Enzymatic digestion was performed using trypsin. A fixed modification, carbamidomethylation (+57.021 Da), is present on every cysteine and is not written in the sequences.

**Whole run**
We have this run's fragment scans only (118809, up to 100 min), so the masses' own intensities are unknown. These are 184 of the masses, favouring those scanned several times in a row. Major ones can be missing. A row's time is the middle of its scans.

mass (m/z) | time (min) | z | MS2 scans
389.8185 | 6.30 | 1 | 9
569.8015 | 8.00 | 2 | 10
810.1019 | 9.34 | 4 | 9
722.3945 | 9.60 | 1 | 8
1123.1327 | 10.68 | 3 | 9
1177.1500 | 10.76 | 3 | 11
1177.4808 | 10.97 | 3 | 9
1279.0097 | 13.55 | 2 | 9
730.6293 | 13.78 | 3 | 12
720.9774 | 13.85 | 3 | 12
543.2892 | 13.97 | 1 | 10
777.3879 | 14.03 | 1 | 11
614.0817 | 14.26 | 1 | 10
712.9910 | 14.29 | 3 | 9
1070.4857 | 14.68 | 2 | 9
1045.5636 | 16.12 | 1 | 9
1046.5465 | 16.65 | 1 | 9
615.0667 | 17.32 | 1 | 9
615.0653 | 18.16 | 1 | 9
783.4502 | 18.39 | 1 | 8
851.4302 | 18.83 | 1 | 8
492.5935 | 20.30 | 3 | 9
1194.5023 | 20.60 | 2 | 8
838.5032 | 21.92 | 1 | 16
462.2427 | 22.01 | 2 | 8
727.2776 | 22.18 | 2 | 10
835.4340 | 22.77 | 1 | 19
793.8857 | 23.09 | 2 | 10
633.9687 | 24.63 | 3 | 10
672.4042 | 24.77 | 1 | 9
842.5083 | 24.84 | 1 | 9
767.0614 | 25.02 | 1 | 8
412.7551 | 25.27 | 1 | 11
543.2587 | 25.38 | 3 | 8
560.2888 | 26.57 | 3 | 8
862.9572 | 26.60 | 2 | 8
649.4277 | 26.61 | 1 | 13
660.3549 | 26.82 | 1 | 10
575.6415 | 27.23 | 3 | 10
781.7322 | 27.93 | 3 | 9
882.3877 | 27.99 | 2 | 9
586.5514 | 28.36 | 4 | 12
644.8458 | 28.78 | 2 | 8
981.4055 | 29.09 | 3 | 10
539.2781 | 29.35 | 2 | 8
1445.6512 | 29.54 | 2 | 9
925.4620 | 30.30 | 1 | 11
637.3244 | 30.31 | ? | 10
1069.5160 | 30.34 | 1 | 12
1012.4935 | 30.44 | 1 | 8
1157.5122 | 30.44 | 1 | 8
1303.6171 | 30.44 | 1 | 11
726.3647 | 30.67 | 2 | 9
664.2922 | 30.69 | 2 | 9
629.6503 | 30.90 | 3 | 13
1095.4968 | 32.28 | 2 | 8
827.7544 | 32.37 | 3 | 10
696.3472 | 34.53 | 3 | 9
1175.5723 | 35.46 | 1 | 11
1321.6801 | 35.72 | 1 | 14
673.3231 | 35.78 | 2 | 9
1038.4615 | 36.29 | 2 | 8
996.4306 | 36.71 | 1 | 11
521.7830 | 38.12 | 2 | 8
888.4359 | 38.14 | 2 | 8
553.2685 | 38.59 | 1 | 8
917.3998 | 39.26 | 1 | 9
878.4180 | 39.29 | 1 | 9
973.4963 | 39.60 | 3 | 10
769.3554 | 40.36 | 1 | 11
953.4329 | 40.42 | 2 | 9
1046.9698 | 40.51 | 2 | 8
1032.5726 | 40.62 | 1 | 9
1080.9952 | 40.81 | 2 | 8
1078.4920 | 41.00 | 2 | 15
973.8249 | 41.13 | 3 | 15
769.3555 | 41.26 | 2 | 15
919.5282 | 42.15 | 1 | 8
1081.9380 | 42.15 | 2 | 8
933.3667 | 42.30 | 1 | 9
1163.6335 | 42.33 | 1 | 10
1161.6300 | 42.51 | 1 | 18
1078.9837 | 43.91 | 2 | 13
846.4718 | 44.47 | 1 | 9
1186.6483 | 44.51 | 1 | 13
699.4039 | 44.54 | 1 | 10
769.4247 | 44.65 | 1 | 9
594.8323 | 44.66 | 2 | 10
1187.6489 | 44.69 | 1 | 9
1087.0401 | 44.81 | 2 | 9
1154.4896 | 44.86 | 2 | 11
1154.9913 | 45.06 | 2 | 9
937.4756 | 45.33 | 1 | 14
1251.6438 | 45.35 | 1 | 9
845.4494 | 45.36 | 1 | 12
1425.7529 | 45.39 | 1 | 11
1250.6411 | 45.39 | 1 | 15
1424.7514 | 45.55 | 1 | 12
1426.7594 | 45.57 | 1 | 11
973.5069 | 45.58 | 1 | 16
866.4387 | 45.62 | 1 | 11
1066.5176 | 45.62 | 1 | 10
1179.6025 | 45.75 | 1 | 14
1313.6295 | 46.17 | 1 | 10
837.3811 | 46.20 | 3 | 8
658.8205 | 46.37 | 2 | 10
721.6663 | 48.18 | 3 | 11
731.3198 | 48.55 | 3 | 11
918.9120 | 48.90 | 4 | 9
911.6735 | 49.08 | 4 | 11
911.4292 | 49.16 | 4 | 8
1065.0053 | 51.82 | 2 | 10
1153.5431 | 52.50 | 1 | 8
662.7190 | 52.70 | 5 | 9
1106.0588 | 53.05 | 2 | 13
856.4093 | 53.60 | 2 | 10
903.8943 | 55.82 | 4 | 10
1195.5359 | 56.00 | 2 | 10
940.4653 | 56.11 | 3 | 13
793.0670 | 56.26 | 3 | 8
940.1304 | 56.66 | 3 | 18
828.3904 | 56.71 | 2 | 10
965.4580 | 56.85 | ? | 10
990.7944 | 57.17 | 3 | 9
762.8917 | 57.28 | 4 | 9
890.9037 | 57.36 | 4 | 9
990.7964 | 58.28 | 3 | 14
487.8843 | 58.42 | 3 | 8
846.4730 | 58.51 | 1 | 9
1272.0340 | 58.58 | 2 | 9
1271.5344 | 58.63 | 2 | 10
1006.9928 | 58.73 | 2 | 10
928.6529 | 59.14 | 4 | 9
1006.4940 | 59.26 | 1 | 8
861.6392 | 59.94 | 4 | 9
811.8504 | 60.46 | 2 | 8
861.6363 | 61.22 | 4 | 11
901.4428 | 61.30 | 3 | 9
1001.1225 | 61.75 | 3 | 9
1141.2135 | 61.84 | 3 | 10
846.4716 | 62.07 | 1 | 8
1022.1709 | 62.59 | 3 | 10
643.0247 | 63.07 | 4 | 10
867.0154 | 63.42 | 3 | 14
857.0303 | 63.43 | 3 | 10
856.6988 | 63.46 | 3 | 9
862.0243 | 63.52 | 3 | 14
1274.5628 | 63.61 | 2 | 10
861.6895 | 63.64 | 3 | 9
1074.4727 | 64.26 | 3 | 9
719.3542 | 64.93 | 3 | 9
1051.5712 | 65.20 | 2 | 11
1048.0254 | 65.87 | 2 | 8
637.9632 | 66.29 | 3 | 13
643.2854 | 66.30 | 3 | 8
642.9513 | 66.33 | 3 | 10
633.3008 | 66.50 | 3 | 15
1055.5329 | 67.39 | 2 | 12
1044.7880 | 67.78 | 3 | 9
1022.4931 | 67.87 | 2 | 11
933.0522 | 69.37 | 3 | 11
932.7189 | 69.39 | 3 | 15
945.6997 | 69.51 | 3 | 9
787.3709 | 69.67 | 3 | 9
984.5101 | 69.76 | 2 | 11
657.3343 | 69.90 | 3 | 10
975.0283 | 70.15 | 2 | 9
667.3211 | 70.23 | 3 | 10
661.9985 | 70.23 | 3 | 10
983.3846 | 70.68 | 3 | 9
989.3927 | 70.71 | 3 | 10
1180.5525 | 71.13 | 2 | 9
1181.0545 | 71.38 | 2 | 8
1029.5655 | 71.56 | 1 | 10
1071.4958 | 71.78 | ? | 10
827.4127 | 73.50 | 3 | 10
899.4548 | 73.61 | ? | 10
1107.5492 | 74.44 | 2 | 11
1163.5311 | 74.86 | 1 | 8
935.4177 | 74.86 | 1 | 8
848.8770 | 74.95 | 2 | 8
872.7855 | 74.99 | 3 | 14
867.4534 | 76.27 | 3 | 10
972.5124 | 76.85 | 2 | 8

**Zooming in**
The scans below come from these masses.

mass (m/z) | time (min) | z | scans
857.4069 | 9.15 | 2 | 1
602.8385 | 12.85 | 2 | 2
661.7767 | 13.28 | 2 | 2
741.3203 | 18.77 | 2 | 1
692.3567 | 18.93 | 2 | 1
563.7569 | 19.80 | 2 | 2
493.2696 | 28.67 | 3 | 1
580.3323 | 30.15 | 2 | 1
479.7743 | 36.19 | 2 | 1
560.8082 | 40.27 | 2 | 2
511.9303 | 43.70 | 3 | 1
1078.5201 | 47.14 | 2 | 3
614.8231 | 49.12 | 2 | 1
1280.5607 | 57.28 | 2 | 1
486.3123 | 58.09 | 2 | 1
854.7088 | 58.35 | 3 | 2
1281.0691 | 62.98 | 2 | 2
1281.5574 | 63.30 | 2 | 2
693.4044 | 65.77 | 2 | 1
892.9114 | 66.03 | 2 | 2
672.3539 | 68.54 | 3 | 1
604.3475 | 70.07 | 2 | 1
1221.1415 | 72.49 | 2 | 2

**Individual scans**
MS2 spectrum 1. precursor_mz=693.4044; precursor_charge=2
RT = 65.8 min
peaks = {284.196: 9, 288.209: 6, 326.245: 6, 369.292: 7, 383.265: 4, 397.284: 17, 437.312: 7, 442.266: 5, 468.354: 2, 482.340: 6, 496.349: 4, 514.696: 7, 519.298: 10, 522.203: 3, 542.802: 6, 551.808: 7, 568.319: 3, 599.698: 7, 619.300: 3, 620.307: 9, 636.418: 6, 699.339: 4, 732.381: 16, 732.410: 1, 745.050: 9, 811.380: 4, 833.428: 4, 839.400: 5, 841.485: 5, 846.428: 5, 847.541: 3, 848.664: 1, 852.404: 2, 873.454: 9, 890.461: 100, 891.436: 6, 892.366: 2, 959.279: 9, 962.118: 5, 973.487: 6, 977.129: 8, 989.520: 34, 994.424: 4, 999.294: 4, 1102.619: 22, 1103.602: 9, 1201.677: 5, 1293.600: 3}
Fragment annotation:
mz,ion
989.520,y8
1102.619,y9
551.808,y9^2
1201.677,y10
284.196,b3
397.284,b4
442.266,b8^2
542.802,y9-H2O^2
Proposed peptide: IAVLQKTELENK
Certainty: 20%
Other contenders: GLLLVDASPSITLS (prob. 20%)

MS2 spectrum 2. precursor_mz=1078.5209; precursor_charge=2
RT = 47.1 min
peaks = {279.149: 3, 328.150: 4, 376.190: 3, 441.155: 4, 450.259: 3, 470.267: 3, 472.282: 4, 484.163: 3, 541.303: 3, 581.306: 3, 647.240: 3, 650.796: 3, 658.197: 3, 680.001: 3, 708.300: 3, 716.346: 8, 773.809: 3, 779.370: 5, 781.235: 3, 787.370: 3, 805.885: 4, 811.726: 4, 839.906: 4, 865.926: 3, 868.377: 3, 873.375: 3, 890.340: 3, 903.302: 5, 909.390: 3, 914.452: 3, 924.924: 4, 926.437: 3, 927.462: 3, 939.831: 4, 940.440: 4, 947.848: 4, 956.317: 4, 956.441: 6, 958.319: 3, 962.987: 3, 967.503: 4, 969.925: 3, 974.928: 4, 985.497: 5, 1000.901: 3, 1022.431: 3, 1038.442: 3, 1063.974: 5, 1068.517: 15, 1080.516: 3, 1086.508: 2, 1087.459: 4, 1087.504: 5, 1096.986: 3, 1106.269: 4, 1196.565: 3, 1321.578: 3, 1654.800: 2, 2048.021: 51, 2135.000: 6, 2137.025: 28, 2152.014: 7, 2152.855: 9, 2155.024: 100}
Fragment annotation: none made
Proposed peptide: unidentified

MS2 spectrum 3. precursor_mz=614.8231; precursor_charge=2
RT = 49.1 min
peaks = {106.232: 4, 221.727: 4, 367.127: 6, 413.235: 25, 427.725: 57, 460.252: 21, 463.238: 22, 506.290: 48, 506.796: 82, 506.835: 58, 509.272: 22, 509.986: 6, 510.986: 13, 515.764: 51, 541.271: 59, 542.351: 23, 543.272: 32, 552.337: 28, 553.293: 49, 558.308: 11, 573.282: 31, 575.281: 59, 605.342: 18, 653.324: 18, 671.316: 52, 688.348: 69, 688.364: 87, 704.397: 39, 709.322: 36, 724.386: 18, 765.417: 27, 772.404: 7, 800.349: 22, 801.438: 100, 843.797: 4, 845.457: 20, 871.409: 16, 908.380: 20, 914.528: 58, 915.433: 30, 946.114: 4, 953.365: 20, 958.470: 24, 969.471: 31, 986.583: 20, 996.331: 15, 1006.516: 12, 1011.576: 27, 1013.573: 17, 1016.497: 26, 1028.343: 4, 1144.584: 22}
Fragment annotation:
mz,ion
460.252,y4
575.281,y5
688.364,y6
801.438,y7
914.528,y8
1011.576,y9
506.290,y9^2
541.271,b5
552.337,int. PLLLD
Proposed peptide: GCPLLLDDVAR
Certainty: 99%

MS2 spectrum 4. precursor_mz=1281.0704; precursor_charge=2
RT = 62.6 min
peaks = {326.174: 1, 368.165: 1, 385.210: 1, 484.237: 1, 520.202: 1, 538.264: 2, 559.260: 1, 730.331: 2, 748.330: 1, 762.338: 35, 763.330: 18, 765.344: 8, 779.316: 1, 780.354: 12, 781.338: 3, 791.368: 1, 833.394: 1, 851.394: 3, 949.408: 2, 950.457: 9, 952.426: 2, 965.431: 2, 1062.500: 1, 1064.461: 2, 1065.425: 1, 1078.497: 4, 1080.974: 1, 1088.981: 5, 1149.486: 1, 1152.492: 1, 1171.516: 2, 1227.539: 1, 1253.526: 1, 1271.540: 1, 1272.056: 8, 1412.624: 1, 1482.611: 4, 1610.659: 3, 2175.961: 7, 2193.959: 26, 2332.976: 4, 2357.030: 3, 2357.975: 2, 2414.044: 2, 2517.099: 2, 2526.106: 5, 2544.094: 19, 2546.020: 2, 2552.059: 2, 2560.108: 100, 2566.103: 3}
Fragment annotation:
mz,ion
765.344,y6
1064.461,y9
2193.959,y19
2357.030,y20
368.165,b3
780.354,b7
2175.961,y19-H2O
1088.981,y19-NH3^2
762.338,b7-H2O
1272.056,p-H2O^2
Proposed peptide: GFYPSDISVEWESNGQPEN(deam)NYK
Certainty: 15%
Other contenders: GFYPSDISVEWESNGQPENN(deam)YK (prob. 10%); GFYPSDISVEWESN(deam)GQPENNYK (prob. 10%)

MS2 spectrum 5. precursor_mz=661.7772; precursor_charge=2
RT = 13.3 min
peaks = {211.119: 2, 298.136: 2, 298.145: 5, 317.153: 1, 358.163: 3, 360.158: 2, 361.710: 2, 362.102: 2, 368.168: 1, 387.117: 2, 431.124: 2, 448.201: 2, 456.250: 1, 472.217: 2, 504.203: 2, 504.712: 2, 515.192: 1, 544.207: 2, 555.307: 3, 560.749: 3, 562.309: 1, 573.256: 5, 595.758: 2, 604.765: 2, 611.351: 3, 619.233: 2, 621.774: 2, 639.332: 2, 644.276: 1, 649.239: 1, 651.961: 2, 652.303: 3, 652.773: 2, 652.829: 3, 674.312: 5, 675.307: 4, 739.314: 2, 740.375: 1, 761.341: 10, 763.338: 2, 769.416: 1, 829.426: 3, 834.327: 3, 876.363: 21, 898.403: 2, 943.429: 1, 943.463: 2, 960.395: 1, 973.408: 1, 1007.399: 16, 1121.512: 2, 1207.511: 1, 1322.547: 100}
Fragment annotation:
mz,ion
472.217,y3
573.256,y4
674.312,y5
761.341,y6
876.363,y7
1007.399,y8
504.203,y8^2
560.749,y9^2
1207.511,y10
649.239,b6
595.758,y10-NH3^2
298.136,b3-H2O
544.207,b5-H2O
652.773,p-H2O^2
1322.547,p
360.158,int. IMD
Proposed peptide: DSIMDSTTHCR
Certainty: 99%

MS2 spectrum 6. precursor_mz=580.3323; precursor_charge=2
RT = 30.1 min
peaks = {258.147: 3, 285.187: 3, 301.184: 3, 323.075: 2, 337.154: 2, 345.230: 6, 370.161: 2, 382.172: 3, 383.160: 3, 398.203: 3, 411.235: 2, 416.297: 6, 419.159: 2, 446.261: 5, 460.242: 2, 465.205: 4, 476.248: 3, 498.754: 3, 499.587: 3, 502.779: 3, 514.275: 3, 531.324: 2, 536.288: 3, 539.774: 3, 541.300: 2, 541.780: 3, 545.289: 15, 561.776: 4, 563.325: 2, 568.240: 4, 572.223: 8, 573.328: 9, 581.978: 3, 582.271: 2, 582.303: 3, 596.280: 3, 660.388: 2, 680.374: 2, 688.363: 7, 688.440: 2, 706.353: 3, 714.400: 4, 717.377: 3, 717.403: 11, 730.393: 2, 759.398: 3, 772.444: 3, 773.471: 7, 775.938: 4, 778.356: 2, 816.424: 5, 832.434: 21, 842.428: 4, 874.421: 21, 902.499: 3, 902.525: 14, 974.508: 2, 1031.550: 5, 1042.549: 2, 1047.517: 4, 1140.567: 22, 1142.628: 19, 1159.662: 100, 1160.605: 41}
Fragment annotation:
mz,ion
446.261,y4
660.388,y6
773.471,y7
902.525,y8
1031.550,y9
258.147,b2
714.400,b6
370.161,b3-NH3
Proposed peptide: KEELTLEGIK
Certainty: 75%

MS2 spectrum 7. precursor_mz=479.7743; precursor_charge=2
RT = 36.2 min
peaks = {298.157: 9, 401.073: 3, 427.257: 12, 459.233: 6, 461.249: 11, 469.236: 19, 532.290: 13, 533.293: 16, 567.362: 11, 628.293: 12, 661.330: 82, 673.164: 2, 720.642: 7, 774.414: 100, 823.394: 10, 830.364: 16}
Fragment annotation:
mz,ion
461.249,y3
532.290,y4
661.330,y5
774.414,y6
427.257,b4
Proposed peptide: ALIEAQWK
Certainty: 99%

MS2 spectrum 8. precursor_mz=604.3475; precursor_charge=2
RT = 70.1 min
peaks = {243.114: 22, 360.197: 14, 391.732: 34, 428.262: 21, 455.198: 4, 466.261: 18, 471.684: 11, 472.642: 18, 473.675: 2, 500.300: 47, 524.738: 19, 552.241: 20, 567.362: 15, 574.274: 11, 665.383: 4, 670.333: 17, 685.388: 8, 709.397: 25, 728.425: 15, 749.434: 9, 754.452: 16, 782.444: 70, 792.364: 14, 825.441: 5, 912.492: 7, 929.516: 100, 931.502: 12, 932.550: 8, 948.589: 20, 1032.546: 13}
Fragment annotation:
mz,ion
709.397,y6
428.262,b4
782.444,b8
391.732,b8^2
929.516,b9
665.383,b7-H2O
912.492,b9-NH3
Proposed peptide: RTVAAPSVFIF
Certainty: 70%

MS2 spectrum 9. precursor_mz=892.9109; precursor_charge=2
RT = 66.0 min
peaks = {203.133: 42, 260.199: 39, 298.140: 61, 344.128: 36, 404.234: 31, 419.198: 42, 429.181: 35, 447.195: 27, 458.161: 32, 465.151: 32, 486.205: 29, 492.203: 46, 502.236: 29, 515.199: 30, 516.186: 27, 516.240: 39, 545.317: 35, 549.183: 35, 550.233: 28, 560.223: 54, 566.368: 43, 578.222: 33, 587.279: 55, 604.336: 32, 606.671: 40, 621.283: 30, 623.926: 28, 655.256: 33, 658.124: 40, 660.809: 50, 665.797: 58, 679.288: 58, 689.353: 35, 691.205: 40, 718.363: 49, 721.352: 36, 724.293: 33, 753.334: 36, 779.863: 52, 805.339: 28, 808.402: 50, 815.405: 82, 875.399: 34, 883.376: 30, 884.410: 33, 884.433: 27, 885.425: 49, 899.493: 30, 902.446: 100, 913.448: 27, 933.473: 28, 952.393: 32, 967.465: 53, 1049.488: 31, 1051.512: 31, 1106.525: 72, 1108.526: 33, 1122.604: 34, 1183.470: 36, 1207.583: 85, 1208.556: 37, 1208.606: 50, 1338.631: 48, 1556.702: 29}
Fragment annotation:
mz,ion
260.199,y2
718.363,y6
815.405,y7
902.446,y8
1106.525,y10
1207.583,y11
1338.631,y12
1556.702,y14
447.195,b4
578.222,b5
679.288,b6
883.376,b8
884.433,y8-H2O
885.425,y8-NH3
660.809,y12-H2O^2
298.140,b3-H2O
429.181,b4-H2O
560.223,b5-H2O
952.393,b9-H2O
419.198,a4
884.410,p-NH3^2
Proposed peptide: DISMMTGFSPDVEDLK
Certainty: 99%

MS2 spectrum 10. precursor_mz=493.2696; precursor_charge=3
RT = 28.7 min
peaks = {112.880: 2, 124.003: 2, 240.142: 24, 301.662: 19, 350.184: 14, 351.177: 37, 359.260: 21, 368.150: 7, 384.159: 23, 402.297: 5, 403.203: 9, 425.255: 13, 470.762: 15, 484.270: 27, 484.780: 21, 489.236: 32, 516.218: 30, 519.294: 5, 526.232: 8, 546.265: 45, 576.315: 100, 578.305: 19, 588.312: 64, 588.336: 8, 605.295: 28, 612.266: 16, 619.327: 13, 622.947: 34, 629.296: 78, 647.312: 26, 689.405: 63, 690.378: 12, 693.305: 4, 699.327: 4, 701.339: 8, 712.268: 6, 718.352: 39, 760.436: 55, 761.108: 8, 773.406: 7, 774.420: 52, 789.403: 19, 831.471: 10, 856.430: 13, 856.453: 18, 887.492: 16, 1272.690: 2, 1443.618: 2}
Fragment annotation:
mz,ion
359.260,y3
519.294,y4
576.315,y5
689.405,y6
760.436,y7
831.471,y8
489.236,b5
546.265,b6
647.312,b7
718.352,b8
629.296,b7-H2O
Proposed peptide: RSTSGGTAALGCLVK
Certainty: 99%

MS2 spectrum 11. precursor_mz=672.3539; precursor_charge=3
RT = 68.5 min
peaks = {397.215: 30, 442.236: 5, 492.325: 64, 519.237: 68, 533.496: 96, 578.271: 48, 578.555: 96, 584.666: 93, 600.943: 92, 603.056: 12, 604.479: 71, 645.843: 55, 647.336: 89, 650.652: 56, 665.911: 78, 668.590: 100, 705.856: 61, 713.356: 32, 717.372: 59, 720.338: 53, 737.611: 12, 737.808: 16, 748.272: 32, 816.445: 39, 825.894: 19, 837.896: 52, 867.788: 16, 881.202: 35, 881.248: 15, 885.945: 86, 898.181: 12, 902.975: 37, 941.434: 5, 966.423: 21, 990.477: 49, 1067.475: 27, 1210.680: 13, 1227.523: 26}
Fragment annotation: none made
Proposed peptide: unknown

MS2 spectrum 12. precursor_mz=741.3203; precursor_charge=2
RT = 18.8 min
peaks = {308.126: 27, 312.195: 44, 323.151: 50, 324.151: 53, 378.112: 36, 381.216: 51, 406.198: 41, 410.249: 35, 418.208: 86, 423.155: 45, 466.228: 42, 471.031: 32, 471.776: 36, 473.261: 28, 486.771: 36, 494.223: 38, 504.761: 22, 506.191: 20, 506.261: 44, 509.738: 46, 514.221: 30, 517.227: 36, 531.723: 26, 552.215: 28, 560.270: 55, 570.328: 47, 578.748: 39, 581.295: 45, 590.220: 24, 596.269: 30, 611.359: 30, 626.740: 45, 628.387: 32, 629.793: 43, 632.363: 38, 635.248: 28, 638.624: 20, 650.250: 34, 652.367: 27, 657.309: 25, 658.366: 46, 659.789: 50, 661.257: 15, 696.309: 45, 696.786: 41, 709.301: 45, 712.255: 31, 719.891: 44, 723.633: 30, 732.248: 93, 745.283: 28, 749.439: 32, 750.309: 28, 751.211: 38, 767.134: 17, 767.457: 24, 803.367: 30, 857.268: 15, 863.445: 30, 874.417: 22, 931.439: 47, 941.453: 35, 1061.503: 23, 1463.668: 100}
Fragment annotation:
mz,ion
418.208,y3
803.367,y7
874.417,y8
931.439,y9
466.228,y9^2
659.789,y14^2
308.126,b3
423.155,b4
750.309,b9
657.309,y5-H2O
590.220,b7-H2O
661.257,b8-H2O
Proposed peptide: YGSDGAGAAGAWNER
Certainty: 99%

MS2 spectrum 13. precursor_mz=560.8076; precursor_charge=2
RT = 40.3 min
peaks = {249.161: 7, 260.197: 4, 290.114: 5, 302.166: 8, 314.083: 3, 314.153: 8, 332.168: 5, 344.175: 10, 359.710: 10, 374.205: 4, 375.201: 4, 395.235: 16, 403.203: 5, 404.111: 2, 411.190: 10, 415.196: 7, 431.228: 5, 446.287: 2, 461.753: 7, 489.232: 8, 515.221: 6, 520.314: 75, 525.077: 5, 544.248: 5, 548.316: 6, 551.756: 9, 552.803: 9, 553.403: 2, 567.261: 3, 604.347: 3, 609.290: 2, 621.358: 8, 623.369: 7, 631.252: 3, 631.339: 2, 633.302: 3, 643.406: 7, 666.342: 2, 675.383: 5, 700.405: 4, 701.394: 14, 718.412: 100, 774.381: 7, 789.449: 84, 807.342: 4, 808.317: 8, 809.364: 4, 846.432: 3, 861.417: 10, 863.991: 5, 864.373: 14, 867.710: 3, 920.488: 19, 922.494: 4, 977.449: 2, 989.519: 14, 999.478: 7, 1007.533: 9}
Fragment annotation:
mz,ion
260.197,y2
520.314,y4
621.358,y5
718.412,y6
359.710,y6^2
789.449,y7
395.235,y7^2
920.488,y8
1007.533,y9
332.168,b3
403.203,b4
861.417,b8
700.405,y6-H2O
701.394,y6-NH3
989.519,y9-H2O
314.153,b3-H2O
374.205,int. PYI
Proposed peptide: LSMAPTPYIK
Certainty: 99%

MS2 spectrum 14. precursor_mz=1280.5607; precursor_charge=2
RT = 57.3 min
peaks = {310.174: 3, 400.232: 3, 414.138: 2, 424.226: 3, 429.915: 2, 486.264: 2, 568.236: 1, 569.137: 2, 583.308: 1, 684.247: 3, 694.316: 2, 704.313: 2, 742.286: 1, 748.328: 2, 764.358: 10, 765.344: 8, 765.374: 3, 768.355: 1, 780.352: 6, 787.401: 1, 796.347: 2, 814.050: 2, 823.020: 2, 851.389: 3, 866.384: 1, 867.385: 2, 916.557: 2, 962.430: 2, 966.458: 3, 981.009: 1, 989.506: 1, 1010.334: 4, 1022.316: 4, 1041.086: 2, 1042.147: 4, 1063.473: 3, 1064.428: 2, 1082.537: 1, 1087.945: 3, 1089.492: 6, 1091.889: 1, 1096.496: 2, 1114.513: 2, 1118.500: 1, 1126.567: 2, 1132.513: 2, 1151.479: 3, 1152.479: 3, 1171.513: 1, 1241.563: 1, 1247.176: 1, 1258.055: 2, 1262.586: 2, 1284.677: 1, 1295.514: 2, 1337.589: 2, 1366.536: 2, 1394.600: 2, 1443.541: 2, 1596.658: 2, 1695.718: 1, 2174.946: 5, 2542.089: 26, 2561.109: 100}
Fragment annotation:
mz,ion
310.174,y2
424.226,y3
764.358,y6
1063.473,y9
780.352,b7
867.385,b8
966.458,b9
1132.513,y10-H2O
2174.946,y19-H2O
Proposed peptide: GFYPSDISVEWESNGQPENNYK
Certainty: 90%

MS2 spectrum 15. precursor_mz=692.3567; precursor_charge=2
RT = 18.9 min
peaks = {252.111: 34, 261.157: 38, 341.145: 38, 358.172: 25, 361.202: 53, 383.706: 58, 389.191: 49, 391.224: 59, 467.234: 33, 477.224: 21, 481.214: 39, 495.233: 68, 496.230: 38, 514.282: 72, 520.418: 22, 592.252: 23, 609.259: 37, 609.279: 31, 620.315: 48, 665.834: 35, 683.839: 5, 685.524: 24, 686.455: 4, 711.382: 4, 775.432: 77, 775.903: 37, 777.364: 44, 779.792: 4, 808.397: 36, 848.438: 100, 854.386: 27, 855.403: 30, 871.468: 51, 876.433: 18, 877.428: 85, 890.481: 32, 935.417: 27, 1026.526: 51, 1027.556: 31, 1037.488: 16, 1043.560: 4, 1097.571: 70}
Fragment annotation:
mz,ion
361.202,y3
775.432,y7
1026.526,y9
1097.571,y10
358.172,b4
495.233,b5
609.279,b6
777.364,b8
389.191,b8^2
876.433,b9
871.468,y8-H2O
341.145,b4-NH3
477.224,b5-H2O
592.252,b6-NH3
467.234,a5
848.438,a9
683.839,p-NH3^2
Proposed peptide: SQAAHNPAVFVDK
Certainty: 95%

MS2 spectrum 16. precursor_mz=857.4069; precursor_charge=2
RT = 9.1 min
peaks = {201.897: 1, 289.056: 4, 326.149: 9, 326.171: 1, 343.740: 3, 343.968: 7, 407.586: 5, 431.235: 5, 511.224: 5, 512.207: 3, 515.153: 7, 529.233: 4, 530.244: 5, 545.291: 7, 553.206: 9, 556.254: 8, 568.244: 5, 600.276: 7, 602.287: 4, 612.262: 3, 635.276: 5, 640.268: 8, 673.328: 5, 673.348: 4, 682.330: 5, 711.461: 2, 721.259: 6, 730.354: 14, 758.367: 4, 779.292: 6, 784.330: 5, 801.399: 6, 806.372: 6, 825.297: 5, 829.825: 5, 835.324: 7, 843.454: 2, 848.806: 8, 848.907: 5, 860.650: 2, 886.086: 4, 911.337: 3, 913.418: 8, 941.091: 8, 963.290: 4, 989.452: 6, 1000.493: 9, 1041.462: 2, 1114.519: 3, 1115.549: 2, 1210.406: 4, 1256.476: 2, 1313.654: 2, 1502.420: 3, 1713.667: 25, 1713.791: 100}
Fragment annotation:
mz,ion
431.235,y3
673.328,y7
801.399,y9
1000.493,y12
1114.519,y14
1313.654,y17
529.233,b7
600.276,b8
913.418,b13
1041.462,b15
326.149,b4-H2O
511.224,b7-H2O
512.207,b7-NH3
640.268,b9-NH3
848.907,p-NH3^2
1713.791,p
Proposed peptide: GQASGGAAGGAAGGAGAGGQQR
Certainty: 90%

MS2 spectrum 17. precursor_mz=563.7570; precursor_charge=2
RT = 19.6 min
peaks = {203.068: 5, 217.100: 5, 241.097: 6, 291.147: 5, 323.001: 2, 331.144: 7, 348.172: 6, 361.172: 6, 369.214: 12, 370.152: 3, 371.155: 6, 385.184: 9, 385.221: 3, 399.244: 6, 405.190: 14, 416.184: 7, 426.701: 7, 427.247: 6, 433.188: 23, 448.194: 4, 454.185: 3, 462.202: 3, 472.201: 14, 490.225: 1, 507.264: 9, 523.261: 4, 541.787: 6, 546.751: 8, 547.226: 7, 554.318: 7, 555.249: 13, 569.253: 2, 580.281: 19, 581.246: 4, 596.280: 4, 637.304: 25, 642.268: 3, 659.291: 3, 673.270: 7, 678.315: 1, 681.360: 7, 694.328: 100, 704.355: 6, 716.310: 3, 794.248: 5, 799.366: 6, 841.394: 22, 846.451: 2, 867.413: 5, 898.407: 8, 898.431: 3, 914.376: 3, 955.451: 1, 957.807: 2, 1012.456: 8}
Fragment annotation:
mz,ion
523.261,y5
580.281,y6
637.304,y7
694.328,y8
841.394,y9
898.407,y10
955.451,y11
1012.456,y12
433.188,b6
547.226,b8
472.201,b7-H2O
405.190,a6
555.249,p-NH3^2
Proposed peptide: GGGGGFGGGGFGSR
Certainty: 99%

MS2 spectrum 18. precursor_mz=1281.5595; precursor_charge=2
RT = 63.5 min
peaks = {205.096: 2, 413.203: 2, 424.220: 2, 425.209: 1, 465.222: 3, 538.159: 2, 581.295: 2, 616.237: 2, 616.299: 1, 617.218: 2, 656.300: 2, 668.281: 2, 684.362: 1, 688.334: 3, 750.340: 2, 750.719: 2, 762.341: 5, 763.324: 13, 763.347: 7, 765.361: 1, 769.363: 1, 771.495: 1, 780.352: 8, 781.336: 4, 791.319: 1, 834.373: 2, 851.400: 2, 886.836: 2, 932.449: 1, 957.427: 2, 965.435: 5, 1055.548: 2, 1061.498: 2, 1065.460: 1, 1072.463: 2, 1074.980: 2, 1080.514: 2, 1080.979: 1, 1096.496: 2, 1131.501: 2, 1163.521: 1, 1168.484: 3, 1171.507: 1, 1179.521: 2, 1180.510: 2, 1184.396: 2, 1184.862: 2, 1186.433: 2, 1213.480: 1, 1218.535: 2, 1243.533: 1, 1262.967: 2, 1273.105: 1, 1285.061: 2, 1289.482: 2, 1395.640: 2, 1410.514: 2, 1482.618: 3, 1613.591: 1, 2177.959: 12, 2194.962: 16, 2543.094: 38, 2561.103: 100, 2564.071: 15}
Fragment annotation:
mz,ion
424.220,y3
668.281,y5
765.361,y6
1065.460,y9
2194.962,y19
1179.521,y20^2
205.096,b2
465.222,b4
780.352,b7
2177.959,y19-NH3
762.341,b7-H2O
Proposed peptide: GFYPSDISVEWESN(deam)GQPEN(deam)NYK
Certainty: 40%
Other contenders: GFYPSDISVEWESN(deam)GQPENN(deam)YK (prob. 10%)

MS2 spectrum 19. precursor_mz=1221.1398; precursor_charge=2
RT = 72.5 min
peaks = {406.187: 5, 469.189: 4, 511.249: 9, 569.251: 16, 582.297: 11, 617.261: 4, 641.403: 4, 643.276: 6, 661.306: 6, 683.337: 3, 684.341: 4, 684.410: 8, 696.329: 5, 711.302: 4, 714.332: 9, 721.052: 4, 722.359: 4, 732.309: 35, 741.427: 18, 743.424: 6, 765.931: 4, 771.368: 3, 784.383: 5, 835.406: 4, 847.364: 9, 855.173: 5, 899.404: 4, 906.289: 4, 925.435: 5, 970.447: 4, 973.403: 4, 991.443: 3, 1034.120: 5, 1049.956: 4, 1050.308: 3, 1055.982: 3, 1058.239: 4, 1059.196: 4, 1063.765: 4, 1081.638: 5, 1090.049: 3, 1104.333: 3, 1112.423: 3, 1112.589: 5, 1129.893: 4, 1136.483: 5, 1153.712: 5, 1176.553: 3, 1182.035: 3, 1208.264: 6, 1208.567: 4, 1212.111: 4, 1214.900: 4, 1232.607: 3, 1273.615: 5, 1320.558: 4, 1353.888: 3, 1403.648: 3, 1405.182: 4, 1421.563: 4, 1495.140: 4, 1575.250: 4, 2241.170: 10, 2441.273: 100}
Fragment annotation:
mz,ion
684.410,y6
741.427,y7
1081.638,y10
2241.170,y23
511.249,b6
582.297,b7
683.337,b8
784.383,b9
899.404,b10
970.447,b11
1273.615,b14
1112.589,y23-NH3^2
1212.111,p-H2O^2
2441.273,p
Proposed peptide: AEPAAAATTDAGFVSQVIGPVVDVR
Certainty: 90%

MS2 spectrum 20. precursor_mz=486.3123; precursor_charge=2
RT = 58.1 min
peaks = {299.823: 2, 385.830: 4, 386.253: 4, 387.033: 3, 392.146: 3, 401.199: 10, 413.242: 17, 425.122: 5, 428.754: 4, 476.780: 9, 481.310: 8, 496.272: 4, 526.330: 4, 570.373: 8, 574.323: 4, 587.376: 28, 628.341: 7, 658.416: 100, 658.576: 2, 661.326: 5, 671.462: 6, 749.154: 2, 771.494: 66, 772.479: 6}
Fragment annotation: none made
Proposed peptide: no reliable match

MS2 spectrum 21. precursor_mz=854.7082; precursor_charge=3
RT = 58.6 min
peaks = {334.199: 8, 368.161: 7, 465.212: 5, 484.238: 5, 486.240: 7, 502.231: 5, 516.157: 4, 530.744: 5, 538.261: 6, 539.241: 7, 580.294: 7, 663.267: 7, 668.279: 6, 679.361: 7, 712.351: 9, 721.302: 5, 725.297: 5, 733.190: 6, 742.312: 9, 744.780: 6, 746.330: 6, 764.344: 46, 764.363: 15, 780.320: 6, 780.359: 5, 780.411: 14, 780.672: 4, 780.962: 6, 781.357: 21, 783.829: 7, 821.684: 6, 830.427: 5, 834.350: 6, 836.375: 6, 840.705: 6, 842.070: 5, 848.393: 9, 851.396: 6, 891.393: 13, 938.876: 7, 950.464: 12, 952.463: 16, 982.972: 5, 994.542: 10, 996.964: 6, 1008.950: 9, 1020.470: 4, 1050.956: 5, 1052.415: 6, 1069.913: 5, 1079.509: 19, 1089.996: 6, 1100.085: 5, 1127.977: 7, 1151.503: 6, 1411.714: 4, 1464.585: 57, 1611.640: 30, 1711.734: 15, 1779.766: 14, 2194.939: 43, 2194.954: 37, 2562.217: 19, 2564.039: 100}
Fragment annotation: none made
Proposed peptide: unknown

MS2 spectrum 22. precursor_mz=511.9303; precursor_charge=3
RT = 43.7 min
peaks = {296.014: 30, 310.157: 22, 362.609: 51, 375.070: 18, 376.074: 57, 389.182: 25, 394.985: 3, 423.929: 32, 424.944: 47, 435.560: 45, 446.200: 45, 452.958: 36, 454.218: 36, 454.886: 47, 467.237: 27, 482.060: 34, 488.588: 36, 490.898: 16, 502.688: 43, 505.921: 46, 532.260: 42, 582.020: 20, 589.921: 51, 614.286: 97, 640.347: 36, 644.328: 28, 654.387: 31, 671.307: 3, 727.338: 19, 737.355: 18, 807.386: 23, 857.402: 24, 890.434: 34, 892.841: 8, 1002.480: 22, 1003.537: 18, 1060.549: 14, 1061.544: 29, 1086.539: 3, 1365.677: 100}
Fragment annotation:
mz,ion
614.286,y5
890.434,y7
1003.537,y8
1060.549,y9
1365.677,y12
644.328,b7
505.921,p-H2O^3
Proposed peptide: APSAFGLYLQDHSK
Certainty: 90%

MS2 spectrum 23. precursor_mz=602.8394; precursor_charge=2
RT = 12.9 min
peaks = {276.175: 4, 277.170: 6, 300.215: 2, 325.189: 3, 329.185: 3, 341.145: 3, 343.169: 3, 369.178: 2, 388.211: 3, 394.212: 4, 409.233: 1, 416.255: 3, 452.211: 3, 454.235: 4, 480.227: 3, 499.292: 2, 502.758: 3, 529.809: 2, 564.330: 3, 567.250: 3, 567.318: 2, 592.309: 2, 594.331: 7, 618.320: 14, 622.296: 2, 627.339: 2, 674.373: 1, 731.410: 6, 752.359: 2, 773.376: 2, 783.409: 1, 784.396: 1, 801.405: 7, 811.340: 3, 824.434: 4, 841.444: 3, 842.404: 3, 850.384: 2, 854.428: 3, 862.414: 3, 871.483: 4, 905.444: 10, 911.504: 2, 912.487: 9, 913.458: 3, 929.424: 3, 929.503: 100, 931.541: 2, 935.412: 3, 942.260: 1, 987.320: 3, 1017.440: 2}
Fragment annotation:
mz,ion
618.320,y5
731.410,y6
929.503,y8
276.175,b2
911.504,y8-H2O
329.185,b6-NH3^2
912.487,b8-H2O
594.331,p-NH3^2
Proposed peptide: FKPTLSQQQK
Certainty: 45%

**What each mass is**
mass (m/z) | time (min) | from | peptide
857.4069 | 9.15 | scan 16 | GQASGGAAGGAAGGAGAGGQQR
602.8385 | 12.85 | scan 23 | FKPTLSQQQK (only a guess)
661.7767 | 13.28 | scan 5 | DSIMDSTTHCR
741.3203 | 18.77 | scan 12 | YGSDGAGAAGAWNER
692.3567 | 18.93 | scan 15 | SQAAHNPAVFVDK
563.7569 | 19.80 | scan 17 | GGGGGFGGGGFGSR
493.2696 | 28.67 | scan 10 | RSTSGGTAALGCLVK
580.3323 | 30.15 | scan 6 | KEELTLEGIK (uncertain)
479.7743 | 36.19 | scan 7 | ALIEAQWK
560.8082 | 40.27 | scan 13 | LSMAPTPYIK
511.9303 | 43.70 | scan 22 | APSAFGLYLQDHSK
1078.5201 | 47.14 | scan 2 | unlabelled
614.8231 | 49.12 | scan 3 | GCPLLLDDVAR
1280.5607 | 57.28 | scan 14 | GFYPSDISVEWESNGQPENNYK
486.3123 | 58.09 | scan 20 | unlabelled
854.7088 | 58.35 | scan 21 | unlabelled
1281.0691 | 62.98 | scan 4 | GFYPSDISVEWESNGQPEN(deam)NYK (only a guess)
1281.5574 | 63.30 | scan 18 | GFYPSDISVEWESN(deam)GQPEN(deam)NYK (only a guess)
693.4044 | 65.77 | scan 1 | IAVLQKTELENK (only a guess)
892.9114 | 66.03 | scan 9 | DISMMTGFSPDVEDLK
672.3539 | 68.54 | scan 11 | unlabelled
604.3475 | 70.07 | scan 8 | RTVAAPSVFIF (uncertain)
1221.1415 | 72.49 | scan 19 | AEPAAAATTDAGFVSQVIGPVVDVR